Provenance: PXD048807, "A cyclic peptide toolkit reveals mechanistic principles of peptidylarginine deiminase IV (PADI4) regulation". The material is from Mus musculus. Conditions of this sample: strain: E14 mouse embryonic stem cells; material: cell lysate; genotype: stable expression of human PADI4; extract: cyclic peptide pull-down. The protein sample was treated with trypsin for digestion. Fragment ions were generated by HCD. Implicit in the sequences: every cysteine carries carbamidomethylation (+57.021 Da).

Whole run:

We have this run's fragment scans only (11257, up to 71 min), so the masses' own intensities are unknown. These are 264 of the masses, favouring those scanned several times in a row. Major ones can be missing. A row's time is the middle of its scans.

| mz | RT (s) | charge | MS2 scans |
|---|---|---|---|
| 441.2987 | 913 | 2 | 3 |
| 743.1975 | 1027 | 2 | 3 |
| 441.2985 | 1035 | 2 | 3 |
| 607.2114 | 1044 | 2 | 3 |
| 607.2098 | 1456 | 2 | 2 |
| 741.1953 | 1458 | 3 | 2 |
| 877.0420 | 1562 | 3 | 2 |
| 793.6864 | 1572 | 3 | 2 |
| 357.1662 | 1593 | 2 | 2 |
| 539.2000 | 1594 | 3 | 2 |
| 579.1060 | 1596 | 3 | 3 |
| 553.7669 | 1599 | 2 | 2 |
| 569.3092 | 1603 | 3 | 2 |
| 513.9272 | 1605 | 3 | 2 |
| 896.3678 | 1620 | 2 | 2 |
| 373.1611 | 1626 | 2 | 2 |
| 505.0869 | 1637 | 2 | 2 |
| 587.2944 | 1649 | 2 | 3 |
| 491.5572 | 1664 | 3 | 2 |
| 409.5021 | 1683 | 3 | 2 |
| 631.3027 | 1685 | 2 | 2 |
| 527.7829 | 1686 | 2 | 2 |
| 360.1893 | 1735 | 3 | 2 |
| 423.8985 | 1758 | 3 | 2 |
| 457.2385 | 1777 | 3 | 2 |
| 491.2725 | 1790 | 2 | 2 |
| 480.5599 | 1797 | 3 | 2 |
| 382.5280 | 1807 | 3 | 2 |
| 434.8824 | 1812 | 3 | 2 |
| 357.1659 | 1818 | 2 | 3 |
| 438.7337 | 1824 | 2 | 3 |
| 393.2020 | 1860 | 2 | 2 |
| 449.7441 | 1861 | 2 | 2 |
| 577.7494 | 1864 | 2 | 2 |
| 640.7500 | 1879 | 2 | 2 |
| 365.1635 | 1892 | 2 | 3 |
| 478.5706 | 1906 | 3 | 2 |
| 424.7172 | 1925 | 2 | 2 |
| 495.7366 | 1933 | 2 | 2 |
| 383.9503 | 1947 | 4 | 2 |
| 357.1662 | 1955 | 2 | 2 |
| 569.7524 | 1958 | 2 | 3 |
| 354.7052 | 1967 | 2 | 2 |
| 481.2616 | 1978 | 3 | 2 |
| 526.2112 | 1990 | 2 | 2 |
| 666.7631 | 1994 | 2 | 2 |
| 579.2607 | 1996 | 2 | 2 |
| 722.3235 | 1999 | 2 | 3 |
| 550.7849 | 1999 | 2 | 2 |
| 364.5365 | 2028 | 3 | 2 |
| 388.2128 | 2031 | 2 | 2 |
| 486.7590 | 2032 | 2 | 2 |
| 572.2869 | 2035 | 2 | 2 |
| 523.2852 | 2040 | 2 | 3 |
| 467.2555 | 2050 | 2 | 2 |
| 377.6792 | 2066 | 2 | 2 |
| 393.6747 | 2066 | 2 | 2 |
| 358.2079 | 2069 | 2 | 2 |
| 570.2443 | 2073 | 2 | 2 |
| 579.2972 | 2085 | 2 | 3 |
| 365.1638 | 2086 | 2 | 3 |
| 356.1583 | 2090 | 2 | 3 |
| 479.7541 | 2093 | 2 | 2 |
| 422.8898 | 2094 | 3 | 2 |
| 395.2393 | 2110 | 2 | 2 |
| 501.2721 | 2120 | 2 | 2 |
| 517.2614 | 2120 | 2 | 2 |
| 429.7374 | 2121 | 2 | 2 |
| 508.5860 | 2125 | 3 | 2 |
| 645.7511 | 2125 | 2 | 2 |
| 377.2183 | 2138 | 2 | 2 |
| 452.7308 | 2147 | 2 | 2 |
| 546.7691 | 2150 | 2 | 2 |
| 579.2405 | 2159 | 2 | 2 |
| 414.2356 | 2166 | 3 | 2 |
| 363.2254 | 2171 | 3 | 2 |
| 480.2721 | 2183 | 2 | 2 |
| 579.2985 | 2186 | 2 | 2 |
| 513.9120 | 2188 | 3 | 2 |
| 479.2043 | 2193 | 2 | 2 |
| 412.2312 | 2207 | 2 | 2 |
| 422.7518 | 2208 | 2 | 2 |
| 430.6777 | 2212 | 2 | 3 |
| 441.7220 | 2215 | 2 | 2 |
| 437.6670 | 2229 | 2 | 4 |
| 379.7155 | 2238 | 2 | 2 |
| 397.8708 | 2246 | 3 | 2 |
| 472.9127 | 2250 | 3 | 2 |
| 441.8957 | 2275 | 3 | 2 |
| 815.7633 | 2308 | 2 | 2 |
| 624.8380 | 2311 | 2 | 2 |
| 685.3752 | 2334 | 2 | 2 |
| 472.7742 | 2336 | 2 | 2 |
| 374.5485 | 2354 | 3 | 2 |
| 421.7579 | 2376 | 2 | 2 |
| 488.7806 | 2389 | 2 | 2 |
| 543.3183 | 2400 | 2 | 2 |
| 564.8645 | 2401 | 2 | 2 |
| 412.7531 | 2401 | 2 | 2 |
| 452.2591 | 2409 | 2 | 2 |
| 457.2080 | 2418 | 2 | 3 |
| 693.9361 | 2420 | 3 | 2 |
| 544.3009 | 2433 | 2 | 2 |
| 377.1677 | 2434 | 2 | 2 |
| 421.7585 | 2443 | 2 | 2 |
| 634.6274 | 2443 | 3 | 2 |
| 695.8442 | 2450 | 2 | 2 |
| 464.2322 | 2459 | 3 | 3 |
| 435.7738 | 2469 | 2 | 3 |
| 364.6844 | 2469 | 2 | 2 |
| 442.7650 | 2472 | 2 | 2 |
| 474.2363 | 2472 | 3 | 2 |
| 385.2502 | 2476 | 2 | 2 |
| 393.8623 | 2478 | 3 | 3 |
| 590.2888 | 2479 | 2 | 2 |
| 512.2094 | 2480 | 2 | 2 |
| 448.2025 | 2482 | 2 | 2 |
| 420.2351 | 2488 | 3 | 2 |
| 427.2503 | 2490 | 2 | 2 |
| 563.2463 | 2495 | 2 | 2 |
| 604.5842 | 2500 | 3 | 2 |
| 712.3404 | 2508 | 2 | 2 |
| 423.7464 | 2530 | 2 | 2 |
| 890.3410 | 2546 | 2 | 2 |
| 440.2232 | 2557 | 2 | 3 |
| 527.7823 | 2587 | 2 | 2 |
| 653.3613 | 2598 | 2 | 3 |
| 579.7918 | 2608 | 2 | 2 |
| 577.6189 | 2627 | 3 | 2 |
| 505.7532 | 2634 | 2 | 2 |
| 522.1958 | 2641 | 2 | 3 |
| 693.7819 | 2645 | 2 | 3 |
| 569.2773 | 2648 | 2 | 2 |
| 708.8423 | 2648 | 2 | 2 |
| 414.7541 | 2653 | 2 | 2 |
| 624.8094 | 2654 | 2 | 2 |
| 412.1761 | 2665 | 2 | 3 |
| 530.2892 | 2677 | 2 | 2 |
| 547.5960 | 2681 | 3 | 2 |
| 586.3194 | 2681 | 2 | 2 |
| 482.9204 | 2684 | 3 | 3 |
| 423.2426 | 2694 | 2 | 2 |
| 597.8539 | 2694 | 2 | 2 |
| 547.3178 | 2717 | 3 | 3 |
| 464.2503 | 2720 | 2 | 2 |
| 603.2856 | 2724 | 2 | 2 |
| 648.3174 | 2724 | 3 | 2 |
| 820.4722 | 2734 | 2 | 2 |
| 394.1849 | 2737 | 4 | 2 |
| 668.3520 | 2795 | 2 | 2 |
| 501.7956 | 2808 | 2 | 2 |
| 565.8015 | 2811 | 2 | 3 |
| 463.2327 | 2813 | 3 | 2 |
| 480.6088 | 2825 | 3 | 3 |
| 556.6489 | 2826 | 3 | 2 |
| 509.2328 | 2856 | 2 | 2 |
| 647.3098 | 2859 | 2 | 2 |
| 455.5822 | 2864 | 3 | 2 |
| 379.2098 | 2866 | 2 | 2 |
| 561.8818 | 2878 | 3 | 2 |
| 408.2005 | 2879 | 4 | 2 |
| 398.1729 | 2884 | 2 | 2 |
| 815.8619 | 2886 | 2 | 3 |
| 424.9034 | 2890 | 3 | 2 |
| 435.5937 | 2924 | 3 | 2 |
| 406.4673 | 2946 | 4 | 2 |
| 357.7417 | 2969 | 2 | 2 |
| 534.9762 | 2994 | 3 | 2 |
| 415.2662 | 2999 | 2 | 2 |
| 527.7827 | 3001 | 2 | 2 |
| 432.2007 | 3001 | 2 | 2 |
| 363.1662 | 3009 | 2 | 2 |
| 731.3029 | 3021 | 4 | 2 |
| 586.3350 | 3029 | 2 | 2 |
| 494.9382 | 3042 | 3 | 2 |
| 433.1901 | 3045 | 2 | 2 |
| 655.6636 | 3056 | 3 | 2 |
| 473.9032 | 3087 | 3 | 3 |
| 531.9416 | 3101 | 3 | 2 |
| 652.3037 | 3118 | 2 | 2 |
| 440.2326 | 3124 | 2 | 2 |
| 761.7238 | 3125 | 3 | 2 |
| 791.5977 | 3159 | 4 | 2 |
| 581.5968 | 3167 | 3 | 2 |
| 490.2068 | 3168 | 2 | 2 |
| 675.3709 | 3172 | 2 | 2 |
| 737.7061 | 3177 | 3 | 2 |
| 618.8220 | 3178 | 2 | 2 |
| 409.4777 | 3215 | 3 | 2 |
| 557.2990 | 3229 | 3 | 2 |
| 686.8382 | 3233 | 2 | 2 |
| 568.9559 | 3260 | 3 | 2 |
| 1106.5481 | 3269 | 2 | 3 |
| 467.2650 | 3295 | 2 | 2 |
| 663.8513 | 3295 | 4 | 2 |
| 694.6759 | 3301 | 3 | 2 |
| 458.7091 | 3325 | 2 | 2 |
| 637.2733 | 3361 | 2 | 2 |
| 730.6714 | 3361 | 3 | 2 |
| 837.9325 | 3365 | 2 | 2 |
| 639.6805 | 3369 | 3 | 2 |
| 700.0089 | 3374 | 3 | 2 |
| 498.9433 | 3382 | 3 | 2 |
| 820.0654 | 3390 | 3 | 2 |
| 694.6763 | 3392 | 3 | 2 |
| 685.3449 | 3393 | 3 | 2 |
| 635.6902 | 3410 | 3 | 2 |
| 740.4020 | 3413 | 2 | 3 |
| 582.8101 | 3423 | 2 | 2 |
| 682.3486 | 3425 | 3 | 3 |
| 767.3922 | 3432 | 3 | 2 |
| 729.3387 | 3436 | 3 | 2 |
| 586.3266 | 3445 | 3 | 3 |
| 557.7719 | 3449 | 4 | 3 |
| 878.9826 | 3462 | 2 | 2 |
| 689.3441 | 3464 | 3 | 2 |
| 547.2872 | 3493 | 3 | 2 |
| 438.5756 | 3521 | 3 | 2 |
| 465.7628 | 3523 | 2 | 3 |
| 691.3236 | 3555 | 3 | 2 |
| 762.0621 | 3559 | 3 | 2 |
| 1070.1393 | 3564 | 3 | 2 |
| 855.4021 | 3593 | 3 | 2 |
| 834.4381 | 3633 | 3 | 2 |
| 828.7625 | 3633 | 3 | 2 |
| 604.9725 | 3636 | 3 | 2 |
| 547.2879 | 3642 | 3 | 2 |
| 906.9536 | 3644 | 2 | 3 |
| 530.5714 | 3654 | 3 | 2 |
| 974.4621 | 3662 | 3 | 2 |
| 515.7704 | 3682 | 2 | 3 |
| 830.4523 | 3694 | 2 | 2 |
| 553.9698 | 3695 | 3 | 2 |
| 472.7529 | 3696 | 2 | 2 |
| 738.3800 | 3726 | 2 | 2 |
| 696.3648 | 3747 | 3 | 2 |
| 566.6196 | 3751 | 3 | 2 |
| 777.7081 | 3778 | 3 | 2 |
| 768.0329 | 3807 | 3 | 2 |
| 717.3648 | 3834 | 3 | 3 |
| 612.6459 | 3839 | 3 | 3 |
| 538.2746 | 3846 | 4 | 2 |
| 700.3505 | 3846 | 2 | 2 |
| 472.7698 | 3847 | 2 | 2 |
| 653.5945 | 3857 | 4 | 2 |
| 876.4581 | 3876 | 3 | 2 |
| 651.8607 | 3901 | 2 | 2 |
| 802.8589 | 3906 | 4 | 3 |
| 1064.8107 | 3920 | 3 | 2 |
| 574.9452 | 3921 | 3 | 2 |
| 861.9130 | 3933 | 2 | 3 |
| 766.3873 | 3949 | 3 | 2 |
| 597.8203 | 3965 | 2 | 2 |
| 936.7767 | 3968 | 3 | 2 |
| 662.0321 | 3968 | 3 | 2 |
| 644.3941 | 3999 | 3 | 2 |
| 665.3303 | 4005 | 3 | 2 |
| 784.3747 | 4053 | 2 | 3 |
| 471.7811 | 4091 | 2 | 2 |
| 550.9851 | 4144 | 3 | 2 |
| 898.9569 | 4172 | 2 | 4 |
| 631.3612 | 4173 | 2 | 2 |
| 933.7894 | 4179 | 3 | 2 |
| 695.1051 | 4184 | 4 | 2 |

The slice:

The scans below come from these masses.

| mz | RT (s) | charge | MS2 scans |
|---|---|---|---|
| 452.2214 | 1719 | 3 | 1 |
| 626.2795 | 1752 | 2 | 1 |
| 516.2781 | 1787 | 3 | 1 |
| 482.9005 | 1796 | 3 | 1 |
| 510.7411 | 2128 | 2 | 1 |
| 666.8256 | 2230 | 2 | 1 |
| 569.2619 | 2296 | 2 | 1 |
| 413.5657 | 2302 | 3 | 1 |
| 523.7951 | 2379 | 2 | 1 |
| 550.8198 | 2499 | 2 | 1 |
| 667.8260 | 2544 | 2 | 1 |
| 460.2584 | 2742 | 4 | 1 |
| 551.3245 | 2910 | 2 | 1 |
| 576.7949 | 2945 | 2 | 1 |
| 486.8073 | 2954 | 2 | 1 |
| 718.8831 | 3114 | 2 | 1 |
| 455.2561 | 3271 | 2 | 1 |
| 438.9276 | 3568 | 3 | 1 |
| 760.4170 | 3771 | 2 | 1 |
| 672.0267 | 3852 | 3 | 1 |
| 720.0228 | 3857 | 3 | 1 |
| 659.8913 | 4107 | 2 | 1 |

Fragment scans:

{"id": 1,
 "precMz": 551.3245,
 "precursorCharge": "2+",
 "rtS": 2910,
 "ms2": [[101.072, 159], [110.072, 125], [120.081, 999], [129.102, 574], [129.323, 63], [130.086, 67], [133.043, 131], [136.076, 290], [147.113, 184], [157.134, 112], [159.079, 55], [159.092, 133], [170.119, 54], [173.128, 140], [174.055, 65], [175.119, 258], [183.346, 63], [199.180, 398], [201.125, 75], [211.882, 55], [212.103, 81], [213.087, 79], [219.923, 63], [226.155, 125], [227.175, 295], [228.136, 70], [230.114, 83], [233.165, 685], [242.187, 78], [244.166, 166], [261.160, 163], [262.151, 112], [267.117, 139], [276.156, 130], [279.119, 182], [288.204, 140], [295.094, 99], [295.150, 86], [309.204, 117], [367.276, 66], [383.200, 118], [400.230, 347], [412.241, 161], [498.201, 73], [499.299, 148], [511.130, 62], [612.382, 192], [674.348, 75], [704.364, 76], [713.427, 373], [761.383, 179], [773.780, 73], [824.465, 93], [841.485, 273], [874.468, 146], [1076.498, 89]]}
Proposed sequence: FLQTLVPQR (secure, 99%)
Fragment ions:
| m/z | ion |
|---|---|
| 101.072 | Imm-Q |
| 120.081 | Imm-F |
| 175.119 | y1 |
| 212.103 | int QT-18 |
| 230.114 | int QT |
| 233.165 | a2 |
| 261.160 | b2 |
| 383.200 | y3-17 |
| 400.230 | y3 |
| 412.241 | y7-18^2+ |
| 499.299 | y4 |
| 612.382 | y5 |
| 713.427 | y6 |
| 824.465 | y7-17 |
| 841.485 | y7 |

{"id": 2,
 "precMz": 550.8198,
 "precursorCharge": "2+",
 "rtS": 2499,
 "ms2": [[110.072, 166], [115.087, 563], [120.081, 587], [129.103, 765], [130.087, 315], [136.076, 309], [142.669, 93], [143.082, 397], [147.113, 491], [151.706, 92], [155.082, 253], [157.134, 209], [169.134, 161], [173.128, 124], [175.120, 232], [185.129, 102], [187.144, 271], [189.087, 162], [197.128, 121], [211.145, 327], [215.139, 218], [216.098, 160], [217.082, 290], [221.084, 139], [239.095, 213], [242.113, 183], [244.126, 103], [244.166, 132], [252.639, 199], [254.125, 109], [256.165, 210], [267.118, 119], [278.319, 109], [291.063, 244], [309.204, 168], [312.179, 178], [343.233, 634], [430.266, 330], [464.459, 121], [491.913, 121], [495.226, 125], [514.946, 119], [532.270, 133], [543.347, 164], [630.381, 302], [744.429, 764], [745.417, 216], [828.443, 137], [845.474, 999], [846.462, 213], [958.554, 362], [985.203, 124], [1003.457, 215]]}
Proposed sequence: AALTNSLSPVK (secure, 99%)
Fragment ions:
| m/z | ion |
|---|---|
| 115.087 | a2 |
| 129.103 | y1-18 |
| 130.087 | y1-17 |
| 143.082 | b2 |
| 147.113 | y1 |
| 157.134 | int AL-28 |
| 169.134 | int PV-28 |
| 185.129 | int AL |
| 187.144 | int LT-28 |
| 197.128 | int PV |
| 215.139 | int LT |
| 216.098 | int TN |
| 256.165 | b3 |
| 343.233 | y3 |
| 430.266 | y4 |
| 543.347 | y5 |
| 630.381 | y6 |
| 744.429 | y7 |
| 828.443 | y8-17 |
| 845.474 | y8 |
| 958.554 | y9 |

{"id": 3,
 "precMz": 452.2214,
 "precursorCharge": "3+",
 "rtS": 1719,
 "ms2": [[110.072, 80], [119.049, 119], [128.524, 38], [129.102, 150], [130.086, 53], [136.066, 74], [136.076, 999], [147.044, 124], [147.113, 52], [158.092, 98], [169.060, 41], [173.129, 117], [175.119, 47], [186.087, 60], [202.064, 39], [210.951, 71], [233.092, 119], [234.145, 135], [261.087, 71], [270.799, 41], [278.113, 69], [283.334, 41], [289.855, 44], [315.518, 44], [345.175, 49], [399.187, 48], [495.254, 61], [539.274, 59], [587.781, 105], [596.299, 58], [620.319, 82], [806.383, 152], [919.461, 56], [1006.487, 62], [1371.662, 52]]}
Proposed sequence: YNASLADKEESK (secure, 99%)
Fragment ions:
| m/z | ion |
|---|---|
| 129.102 | y1-18 |
| 130.086 | y1-17 |
| 136.076 | Imm-Y |
| 147.113 | y1 |
| 158.092 | int NA-28 |
| 186.087 | int NA |
| 234.145 | y2 |
| 261.087 | b2-17 |
| 278.113 | b2 |
| 345.175 | y3-18 |
| 539.274 | y10^2+ |
| 587.781 | y11-17^2+ |
| 596.299 | y11^2+ |
| 620.319 | y5 |
| 806.383 | y7 |
| 919.461 | y8 |
| 1006.487 | y9 |

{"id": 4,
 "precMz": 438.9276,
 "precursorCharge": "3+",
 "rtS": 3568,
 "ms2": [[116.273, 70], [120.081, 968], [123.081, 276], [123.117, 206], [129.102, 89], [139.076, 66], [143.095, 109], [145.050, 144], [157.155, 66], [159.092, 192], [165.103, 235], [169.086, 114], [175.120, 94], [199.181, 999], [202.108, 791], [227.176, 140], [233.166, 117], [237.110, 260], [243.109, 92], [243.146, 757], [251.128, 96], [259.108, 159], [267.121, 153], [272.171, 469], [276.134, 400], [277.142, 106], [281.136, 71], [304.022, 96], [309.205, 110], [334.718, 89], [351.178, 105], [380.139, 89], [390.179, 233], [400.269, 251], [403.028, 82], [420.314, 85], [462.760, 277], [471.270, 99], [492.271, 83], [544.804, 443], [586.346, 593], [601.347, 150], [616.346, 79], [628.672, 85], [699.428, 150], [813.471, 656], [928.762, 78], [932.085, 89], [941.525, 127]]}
Proposed sequence: LLFQNLWKPR (secure, 99%)
Fragment ions:
| m/z | ion |
|---|---|
| 120.081 | Imm-F |
| 159.092 | Imm-W |
| 175.120 | y1 |
| 199.181 | a2 |
| 227.176 | b2 |
| 243.109 | int QN |
| 272.171 | y2 |
| 276.134 | int FQ |
| 390.179 | int FQN |
| 400.269 | y3 |
| 462.760 | y7-17^2+ |
| 471.270 | y7^2+ |
| 544.804 | y8^2+ |
| 586.346 | y4 |
| 601.347 | y9^2+ |
| 616.346 | b5 |
| 699.428 | y5 |
| 813.471 | y6 |
| 941.525 | y7 |

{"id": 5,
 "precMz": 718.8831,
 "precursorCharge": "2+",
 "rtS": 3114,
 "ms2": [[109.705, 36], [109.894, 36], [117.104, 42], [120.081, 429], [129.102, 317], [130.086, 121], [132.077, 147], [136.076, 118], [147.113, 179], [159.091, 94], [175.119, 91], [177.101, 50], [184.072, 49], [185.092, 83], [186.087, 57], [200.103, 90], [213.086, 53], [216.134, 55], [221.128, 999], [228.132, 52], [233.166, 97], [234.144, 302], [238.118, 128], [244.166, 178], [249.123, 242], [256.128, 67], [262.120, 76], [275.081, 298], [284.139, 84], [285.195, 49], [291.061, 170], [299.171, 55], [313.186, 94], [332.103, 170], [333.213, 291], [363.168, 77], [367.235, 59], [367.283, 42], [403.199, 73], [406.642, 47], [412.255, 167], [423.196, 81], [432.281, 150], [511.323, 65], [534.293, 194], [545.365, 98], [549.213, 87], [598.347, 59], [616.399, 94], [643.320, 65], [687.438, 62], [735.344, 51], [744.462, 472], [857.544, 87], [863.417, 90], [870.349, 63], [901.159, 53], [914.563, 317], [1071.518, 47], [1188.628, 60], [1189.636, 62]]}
Proposed sequence: TFNCGIGAALVVSK (secure, 99%)
Fragment ions:
| m/z | ion |
|---|---|
| 120.081 | Imm-F |
| 129.102 | y1-18 |
| 130.086 | y1-17 |
| 147.113 | y1 |
| 200.103 | int GAA |
| 216.134 | y2-18 |
| 221.128 | a2 |
| 228.132 | int GIG |
| 234.144 | y2 |
| 249.123 | b2 |
| 262.120 | int FN |
| 275.081 | int NC |
| 299.171 | int GIGA |
| 313.186 | int IGAA |
| 332.103 | int NCG |
| 333.213 | y3 |
| 363.168 | b3 |
| 432.281 | y4 |
| 545.365 | y5 |
| 616.399 | y6 |
| 687.438 | y7 |
| 744.462 | y8 |
| 857.544 | y9 |
| 914.563 | y10 |
| 1188.628 | y12 |
| 1189.636 | y12 13C |

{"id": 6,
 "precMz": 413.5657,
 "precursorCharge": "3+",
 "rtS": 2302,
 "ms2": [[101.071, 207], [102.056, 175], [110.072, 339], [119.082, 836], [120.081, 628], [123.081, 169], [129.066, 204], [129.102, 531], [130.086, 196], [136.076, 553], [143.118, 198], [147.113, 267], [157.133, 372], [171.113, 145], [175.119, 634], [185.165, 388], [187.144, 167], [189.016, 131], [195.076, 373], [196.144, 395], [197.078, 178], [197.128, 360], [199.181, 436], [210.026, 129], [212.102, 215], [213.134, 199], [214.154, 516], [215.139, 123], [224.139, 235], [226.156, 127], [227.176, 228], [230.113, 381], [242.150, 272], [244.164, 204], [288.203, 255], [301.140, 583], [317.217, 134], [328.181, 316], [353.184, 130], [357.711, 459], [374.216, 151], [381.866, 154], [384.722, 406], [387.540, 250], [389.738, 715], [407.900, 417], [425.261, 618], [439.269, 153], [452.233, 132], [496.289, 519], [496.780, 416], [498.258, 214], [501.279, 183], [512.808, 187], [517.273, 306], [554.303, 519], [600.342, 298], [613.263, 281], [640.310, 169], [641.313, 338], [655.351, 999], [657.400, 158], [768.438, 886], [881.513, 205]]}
Proposed sequence: TQQILTEHIR (secure, 99%)
Fragment ions:
| m/z | ion |
|---|---|
| 101.071 | Imm-Q |
| 102.056 | Imm-E |
| 110.072 | Imm-H |
| 175.119 | y1 |
| 212.102 | b2-18 |
| 213.134 | y3^2+ |
| 230.113 | b2 |
| 288.203 | y2 |
| 328.181 | y5^2+ |
| 384.722 | y6^2+ |
| 425.261 | y3 |
| 496.289 | y8-18^2+ |
| 496.780 | y8-17^2+ |
| 554.303 | y4 |
| 655.351 | y5 |
| 768.438 | y6 |
| 881.513 | y7 |

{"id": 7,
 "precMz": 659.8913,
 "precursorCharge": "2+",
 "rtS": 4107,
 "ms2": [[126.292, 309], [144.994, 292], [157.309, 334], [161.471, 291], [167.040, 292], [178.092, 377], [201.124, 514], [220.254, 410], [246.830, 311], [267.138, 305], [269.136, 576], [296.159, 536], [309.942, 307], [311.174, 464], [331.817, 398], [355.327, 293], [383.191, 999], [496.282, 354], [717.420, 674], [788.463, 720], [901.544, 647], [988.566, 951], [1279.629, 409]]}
Proposed sequence: not identified

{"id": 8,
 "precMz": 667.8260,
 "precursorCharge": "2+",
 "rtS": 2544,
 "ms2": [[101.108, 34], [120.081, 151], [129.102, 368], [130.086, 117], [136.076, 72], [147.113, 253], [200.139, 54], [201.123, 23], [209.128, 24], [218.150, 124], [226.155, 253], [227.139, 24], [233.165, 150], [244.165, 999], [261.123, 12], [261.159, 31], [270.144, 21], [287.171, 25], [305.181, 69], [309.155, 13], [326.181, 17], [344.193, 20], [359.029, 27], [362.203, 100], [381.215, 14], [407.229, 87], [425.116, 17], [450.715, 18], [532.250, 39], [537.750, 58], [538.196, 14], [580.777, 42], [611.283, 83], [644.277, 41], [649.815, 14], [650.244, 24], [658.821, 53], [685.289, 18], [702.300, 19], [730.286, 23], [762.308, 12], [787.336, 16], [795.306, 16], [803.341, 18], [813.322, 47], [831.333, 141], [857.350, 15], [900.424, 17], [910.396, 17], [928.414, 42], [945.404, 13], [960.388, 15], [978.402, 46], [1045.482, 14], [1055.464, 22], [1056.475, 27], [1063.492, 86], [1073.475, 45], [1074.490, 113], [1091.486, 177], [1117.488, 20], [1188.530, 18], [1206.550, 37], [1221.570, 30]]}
Proposed sequence: unidentified

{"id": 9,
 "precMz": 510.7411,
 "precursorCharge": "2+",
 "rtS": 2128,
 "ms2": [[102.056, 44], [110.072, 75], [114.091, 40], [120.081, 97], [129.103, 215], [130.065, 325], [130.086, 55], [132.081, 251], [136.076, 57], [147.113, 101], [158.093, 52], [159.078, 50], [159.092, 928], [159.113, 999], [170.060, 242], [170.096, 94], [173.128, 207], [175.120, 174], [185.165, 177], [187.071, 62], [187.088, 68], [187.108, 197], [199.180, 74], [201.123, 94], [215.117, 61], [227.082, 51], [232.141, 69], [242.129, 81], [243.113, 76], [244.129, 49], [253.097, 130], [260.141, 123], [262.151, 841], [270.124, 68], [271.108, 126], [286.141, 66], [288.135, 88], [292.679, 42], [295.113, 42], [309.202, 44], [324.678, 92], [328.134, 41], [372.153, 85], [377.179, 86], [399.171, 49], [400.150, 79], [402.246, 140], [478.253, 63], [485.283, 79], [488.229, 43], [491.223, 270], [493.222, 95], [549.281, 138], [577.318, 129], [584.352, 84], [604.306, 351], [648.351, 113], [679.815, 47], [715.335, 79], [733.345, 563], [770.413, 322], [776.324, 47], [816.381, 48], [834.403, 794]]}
Proposed sequence: WTEINDSR (secure, 99%)
Fragment ions:
| m/z | ion |
|---|---|
| 102.056 | Imm-E |
| 158.093 | y1-17 |
| 159.092 | Imm-W |
| 175.120 | y1 |
| 260.141 | a2 |
| 262.151 | y2 |
| 270.124 | b2-18 |
| 288.135 | b2 |
| 377.179 | y3 |
| 399.171 | b3-18 |
| 491.223 | y4 |
| 604.306 | y5 |
| 715.335 | y6-18 |
| 733.345 | y6 |
| 816.381 | y7-18 |
| 834.403 | y7 |

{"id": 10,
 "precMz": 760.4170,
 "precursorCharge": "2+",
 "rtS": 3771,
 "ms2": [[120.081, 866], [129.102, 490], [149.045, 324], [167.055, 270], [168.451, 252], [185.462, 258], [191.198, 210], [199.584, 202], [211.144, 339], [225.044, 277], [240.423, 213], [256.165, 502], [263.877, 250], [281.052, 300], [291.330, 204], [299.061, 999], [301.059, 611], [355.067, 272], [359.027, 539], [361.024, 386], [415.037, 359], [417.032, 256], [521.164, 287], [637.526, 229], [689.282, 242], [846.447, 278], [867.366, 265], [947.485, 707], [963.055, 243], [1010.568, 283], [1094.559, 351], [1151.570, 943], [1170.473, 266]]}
Proposed sequence: AAILGFTSPVW[+31.9898]AVR (outside chance, 35%)
Fragment ions:
| m/z | ion |
|---|---|
| 120.081 | Imm-F |
| 256.165 | b3 |
| 846.447 | y7 |
| 947.485 | y8 |
| 1094.559 | y9 |
| 1151.570 | y10 |

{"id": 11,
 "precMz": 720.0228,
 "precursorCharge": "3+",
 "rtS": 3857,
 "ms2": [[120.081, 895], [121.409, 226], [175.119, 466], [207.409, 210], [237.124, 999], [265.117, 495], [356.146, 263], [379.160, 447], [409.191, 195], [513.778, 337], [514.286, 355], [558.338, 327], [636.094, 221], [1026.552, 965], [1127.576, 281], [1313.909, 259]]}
Proposed sequence: TYNISAM[+15.9949]SFTPEELAQALR (probable, 90%)
Fragment ions:
| m/z | ion |
|---|---|
| 120.081 | Imm-F |
| 175.119 | y1 |
| 237.124 | a2 |
| 265.117 | b2 |
| 356.146 | int PEE |
| 379.160 | b3 |
| 513.778 | y9^2+ |
| 558.338 | y5 |
| 1026.552 | y9 |

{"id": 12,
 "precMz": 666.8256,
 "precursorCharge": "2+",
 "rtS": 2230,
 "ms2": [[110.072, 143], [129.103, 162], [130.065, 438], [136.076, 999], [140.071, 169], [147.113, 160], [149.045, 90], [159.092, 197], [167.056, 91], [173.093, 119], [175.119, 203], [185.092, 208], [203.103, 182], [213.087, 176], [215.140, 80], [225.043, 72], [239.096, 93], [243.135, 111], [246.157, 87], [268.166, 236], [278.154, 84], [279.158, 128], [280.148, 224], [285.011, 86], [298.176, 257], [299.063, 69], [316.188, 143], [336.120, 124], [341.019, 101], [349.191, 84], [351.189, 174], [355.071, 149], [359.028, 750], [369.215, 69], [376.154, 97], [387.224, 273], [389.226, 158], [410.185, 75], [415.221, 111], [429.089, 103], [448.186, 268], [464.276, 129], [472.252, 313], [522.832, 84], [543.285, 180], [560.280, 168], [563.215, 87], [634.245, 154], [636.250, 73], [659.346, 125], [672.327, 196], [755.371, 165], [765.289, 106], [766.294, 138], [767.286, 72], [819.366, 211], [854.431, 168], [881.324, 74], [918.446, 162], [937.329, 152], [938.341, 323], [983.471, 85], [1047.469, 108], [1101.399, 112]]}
Proposed sequence: ATLEVM[+15.9949]EAPAER (secure, 99%)
Fragment ions:
| m/z | ion |
|---|---|
| 173.093 | b2 |
| 175.119 | y1 |
| 268.166 | b3-18 |
| 387.224 | a4 |
| 410.185 | y7^2+ |
| 415.221 | b4 |
| 472.252 | y4 |
| 543.285 | y5 |
| 672.327 | y6 |
| 755.371 | y7-64 |
| 819.366 | y7 |
| 854.431 | y8-64 |
| 918.446 | y8 |
| 1047.469 | y9 |

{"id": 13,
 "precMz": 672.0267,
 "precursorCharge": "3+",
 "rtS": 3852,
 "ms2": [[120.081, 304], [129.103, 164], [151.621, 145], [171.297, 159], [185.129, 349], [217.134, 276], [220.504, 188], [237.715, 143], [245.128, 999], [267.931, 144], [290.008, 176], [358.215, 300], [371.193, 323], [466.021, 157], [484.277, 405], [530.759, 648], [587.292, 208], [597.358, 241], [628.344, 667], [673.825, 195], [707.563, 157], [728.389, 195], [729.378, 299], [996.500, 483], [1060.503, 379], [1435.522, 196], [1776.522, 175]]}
Proposed sequence: LAADLLPFIPSM[+15.9949]TPGEVAR (probable, 90%)
Fragment ions:
| m/z | ion |
|---|---|
| 120.081 | Imm-F |
| 185.129 | b2 |
| 217.134 | int PF-28 |
| 245.128 | int PF |
| 358.215 | int LPF |
| 371.193 | b4 |
| 484.277 | b5 |
| 530.759 | y10^2+ |
| 587.292 | y11^2+ |
| 597.358 | b6 |
| 628.344 | y6 |
| 729.378 | y7 |
| 1060.503 | y10 |

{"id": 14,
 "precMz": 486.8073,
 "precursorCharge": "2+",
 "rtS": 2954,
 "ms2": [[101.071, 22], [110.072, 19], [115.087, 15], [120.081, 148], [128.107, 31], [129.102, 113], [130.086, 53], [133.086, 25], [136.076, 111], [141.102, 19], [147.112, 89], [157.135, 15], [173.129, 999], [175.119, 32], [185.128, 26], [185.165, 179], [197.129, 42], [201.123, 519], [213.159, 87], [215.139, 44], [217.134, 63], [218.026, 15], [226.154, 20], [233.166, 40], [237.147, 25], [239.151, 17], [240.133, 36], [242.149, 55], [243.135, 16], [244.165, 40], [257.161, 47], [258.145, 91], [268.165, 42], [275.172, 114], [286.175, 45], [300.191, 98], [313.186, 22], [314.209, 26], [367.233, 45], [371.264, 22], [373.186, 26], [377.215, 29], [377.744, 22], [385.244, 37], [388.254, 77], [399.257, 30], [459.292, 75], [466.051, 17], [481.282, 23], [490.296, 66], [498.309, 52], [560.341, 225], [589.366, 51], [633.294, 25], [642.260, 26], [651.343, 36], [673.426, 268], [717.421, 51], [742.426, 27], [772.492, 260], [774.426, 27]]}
Proposed sequence: SLVLTALQK (secure, 99%)
Fragment ions:
| m/z | ion |
|---|---|
| 101.071 | Imm-Q |
| 129.102 | y1-18 |
| 130.086 | y1-17 |
| 147.112 | y1 |
| 157.135 | int AL-28 |
| 173.129 | a2 |
| 185.128 | int AL |
| 185.165 | int LV-28 |
| 197.129 | int LT-18 |
| 201.123 | b2 |
| 213.159 | int LV |
| 215.139 | int LT |
| 242.149 | int LQ |
| 257.161 | y2-18 |
| 258.145 | y2-17 |
| 268.165 | int LTA-18 |
| 275.172 | y2 |
| 286.175 | int LTA |
| 300.191 | b3 |
| 313.186 | int ALQ |
| 314.209 | int VLT |
| 377.744 | y7-18^2+ |
| 385.244 | int VLTA |
| 388.254 | y3 |
| 399.257 | int LTAL |
| 459.292 | y4 |
| 560.341 | y5 |
| 673.426 | y6 |
| 772.492 | y7 |

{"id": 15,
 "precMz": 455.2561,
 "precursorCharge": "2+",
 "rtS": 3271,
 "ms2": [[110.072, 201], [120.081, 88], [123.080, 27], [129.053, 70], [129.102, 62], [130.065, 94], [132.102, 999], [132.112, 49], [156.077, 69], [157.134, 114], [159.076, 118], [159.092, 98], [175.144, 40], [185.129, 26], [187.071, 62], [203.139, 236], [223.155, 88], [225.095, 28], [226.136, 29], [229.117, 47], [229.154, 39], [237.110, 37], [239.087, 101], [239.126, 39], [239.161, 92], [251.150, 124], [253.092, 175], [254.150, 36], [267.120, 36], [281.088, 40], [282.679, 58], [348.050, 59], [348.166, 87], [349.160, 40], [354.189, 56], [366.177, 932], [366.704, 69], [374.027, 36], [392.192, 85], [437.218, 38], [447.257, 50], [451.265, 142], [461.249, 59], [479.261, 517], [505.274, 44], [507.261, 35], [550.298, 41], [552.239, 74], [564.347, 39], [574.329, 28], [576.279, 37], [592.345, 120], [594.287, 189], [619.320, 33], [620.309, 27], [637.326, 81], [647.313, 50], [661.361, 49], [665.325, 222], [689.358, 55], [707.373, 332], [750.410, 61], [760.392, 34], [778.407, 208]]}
Proposed sequence: IDHILDAL (secure, 99%)
Fragment ions:
| m/z | ion |
|---|---|
| 110.072 | Imm-H |
| 132.102 | y1 |
| 159.076 | int DA-28 |
| 185.129 | y2-18 |
| 187.071 | int DA |
| 203.139 | y2 |
| 223.155 | int HI-28 |
| 229.117 | b2 |
| 251.150 | int HI |
| 253.092 | int DH |
| 348.166 | b3-18 |
| 354.189 | b6^2+ |
| 366.177 | b3 |
| 451.265 | a4 |
| 461.249 | b4-18 |
| 479.261 | b4 |
| 564.347 | a5 |
| 574.329 | b5-18 |
| 592.345 | b5 |
| 689.358 | b6-18 |
| 707.373 | b6 |
| 750.410 | a7 |
| 760.392 | b7-18 |
| 778.407 | b7 |

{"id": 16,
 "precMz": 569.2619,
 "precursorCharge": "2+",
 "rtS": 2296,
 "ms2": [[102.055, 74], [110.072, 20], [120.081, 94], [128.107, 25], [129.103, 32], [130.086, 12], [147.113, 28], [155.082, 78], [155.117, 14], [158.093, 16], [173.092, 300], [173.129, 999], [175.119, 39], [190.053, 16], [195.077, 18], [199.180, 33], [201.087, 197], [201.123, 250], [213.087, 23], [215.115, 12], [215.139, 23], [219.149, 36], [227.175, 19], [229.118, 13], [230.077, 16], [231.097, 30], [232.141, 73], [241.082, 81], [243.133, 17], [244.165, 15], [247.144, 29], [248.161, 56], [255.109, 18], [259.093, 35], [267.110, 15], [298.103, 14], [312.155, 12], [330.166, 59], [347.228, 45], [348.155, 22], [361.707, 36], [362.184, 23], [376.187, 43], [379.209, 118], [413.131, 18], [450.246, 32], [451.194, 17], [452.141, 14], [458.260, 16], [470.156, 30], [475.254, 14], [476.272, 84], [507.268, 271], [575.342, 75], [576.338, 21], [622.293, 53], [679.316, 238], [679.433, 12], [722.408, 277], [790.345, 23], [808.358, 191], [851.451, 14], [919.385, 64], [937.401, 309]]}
Proposed sequence: SIEEGDGAFGR (secure, 99%)
Fragment ions:
| m/z | ion |
|---|---|
| 102.055 | Imm-E |
| 120.081 | Imm-F |
| 158.093 | y1-17 |
| 173.129 | a2 |
| 175.119 | y1 |
| 201.123 | b2 |
| 215.115 | y2-17 |
| 215.139 | int IE-28 |
| 230.077 | int GDG |
| 231.097 | int EE-28 |
| 232.141 | y2 |
| 241.082 | int EE-18 |
| 243.133 | int IE |
| 259.093 | int EE |
| 312.155 | b3-18 |
| 330.166 | b3 |
| 362.184 | y3-17 |
| 379.209 | y3 |
| 450.246 | y4 |
| 507.268 | y5 |
| 622.293 | y6 |
| 679.316 | y7 |
| 790.345 | y8-18 |
| 808.358 | y8 |
| 919.385 | y9-18 |
| 937.401 | y9 |

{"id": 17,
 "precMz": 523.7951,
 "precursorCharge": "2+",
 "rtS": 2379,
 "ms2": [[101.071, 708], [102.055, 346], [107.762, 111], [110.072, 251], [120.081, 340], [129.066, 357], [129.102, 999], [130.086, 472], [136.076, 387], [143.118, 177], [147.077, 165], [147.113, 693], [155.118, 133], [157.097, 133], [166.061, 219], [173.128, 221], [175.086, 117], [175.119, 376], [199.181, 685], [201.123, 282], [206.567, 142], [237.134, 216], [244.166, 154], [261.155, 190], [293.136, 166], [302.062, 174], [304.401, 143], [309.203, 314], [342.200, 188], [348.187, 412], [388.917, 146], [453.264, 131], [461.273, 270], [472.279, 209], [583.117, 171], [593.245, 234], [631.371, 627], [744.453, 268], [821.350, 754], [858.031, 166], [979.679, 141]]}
Proposed sequence: SSQLGIISNK (probable, 95%)
Fragment ions:
| m/z | ion |
|---|---|
| 101.071 | Imm-Q |
| 129.102 | y1-18 |
| 130.086 | y1-17 |
| 147.077 | a2 |
| 147.113 | y1 |
| 261.155 | y2 |
| 348.187 | y3 |
| 461.273 | y4 |
| 631.371 | y6 |
| 744.453 | y7 |

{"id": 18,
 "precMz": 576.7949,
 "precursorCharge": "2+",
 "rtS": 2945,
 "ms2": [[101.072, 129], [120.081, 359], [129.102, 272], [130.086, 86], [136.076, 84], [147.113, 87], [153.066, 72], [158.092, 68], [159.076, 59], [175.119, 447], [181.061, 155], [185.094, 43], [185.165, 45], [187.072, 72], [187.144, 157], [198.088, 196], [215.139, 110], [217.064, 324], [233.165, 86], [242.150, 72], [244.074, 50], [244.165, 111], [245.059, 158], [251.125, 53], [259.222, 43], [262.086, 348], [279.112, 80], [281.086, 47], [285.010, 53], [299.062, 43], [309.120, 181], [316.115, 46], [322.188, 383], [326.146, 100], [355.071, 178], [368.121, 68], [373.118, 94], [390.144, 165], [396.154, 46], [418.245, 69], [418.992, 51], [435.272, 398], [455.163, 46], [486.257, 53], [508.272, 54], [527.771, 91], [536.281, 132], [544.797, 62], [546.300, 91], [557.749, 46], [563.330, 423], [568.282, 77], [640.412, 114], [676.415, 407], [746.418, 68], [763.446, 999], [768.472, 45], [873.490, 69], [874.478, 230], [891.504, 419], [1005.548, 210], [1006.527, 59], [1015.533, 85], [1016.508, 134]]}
Proposed sequence: M[+15.9949]NQSLQLFR (secure, 99%)
Fragment ions:
| m/z | ion |
|---|---|
| 101.072 | Imm-Q |
| 120.081 | Imm-F |
| 158.092 | y1-17 |
| 175.119 | y1 |
| 198.088 | b2-64 |
| 242.150 | int LQ |
| 244.074 | b2-18 |
| 245.059 | b2-17 |
| 262.086 | b2 |
| 322.188 | y2 |
| 326.146 | b3-64 |
| 373.118 | b3-17 |
| 390.144 | b3 |
| 418.245 | y3-17 |
| 435.272 | y3 |
| 544.797 | p-64^2+ |
| 546.300 | y4-17 |
| 563.330 | y4 |
| 568.282 | p-17^2+ |
| 676.415 | y5 |
| 746.418 | y6-17 |
| 763.446 | y6 |
| 873.490 | y7-18 |
| 874.478 | y7-17 |
| 891.504 | y7 |
| 1005.548 | y8 |

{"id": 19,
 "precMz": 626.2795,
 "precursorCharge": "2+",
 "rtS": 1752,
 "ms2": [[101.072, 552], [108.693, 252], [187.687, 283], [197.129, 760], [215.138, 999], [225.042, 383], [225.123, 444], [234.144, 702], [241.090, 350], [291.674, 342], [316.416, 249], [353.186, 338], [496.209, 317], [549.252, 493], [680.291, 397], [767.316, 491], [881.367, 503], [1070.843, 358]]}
Proposed sequence: ELQNSMAEDSK (secure, 99%)
Fragment ions:
| m/z | ion |
|---|---|
| 101.072 | Imm-Q |
| 215.138 | a2 |
| 225.123 | b2-18 |
| 234.144 | y2 |
| 353.186 | b3-18 |
| 496.209 | y9-18^2+ |
| 549.252 | y5 |
| 680.291 | y6 |
| 767.316 | y7 |
| 881.367 | y8 |

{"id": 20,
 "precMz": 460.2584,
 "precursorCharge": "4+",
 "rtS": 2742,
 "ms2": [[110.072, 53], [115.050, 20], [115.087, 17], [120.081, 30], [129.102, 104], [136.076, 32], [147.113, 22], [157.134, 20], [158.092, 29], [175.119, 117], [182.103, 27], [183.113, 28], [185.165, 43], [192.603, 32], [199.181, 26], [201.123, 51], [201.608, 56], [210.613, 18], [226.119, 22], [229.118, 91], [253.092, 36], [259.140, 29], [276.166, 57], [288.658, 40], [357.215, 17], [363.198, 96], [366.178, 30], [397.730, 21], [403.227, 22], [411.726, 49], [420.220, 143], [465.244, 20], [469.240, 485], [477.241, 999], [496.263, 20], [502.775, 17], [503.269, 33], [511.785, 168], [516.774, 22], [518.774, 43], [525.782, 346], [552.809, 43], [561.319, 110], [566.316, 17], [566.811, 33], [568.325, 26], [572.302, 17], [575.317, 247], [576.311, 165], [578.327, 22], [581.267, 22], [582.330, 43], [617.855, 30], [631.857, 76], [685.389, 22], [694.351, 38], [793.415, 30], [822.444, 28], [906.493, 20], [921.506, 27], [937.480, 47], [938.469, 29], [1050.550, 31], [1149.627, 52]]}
Proposed sequence: LDKSQIHDIVLVGGSTR (secure, 99%)
Fragment ions:
| m/z | ion |
|---|---|
| 110.072 | Imm-H |
| 115.050 | int GG |
| 158.092 | y1-17 |
| 175.119 | y1 |
| 182.103 | y3^2+ |
| 201.123 | a2 |
| 201.608 | y4-18^2+ |
| 210.613 | y4^2+ |
| 229.118 | b2 |
| 253.092 | int HD |
| 259.140 | y2-17 |
| 276.166 | y2 |
| 288.658 | y6^2+ |
| 357.215 | b3 |
| 363.198 | y3 |
| 366.178 | int IHD |
| 411.726 | b7^2+ |
| 420.220 | y4 |
| 465.244 | int HDIV |
| 469.240 | b8^2+ |
| 477.241 | y5 |
| 516.774 | b9-18^2+ |
| 525.782 | b9^2+ |
| 566.316 | b10-18^2+ |
| 572.302 | b5 |
| 575.317 | b10^2+ |
| 576.311 | y6 |
| 631.857 | b11^2+ |
| 685.389 | b6 |
| 822.444 | b7 |
| 937.480 | b8 |
| 1050.550 | b9 |
| 1149.627 | b10 |

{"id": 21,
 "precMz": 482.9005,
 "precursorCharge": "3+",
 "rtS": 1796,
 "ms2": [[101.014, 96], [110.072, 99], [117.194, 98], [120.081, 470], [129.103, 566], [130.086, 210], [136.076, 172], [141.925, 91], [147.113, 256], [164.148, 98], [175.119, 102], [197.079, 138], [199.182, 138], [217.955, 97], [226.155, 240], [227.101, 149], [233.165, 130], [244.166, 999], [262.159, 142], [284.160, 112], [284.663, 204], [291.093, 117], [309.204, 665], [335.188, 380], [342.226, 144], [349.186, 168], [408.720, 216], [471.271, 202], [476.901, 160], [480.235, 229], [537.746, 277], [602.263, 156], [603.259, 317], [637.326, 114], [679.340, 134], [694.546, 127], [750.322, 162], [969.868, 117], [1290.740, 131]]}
Proposed sequence: GRKEPEFDDEPK (secure, 99%)
Fragment ions:
| m/z | ion |
|---|---|
| 120.081 | Imm-F |
| 129.103 | y1-18 |
| 130.086 | y1-17 |
| 147.113 | y1 |
| 226.155 | y2-18 |
| 227.101 | int EP |
| 244.166 | y2 |
| 284.663 | b5^2+ |
| 342.226 | b3 |
| 349.186 | b6^2+ |
| 471.271 | b4 |
| 476.901 | p-18^3+ |
| 480.235 | b8^2+ |
| 537.746 | b9^2+ |
| 602.263 | b10^2+ |
| 603.259 | y5 |
| 750.322 | y6 |

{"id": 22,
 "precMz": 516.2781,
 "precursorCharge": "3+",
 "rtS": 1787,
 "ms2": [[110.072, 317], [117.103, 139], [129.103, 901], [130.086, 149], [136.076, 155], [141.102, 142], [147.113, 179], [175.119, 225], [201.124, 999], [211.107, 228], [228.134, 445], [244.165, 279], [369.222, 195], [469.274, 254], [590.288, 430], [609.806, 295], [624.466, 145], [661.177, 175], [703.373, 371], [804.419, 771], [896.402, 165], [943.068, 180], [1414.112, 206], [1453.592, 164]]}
Proposed sequence: unassigned

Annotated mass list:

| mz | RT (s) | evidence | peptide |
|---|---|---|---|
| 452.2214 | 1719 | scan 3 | YNASLADKEESK |
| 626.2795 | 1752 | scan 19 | ELQNSMAEDSK |
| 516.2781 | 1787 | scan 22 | not assigned |
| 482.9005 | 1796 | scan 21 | GRKEPEFDDEPK |
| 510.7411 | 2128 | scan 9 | WTEINDSR |
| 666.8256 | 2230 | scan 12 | ATLEVM[+15.9949]EAPAER |
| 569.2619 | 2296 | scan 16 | SIEEGDGAFGR |
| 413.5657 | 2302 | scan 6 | TQQILTEHIR |
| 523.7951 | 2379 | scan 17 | SSQLGIISNK |
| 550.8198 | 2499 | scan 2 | AALTNSLSPVK |
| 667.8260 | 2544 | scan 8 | not assigned |
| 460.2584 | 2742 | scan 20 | LDKSQIHDIVLVGGSTR |
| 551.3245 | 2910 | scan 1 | FLQTLVPQR |
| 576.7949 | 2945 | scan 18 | M[+15.9949]NQSLQLFR |
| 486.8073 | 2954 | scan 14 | SLVLTALQK |
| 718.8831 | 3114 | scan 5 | TFNCGIGAALVVSK |
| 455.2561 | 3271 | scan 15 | IDHILDAL |
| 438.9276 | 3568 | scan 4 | LLFQNLWKPR |
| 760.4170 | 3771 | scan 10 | AAILGFTSPVW[+31.9898]AVR (only a guess) |
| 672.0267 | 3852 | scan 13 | LAADLLPFIPSM[+15.9949]TPGEVAR |
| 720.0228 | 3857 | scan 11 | TYNISAM[+15.9949]SFTPEELAQALR |
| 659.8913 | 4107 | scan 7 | not assigned |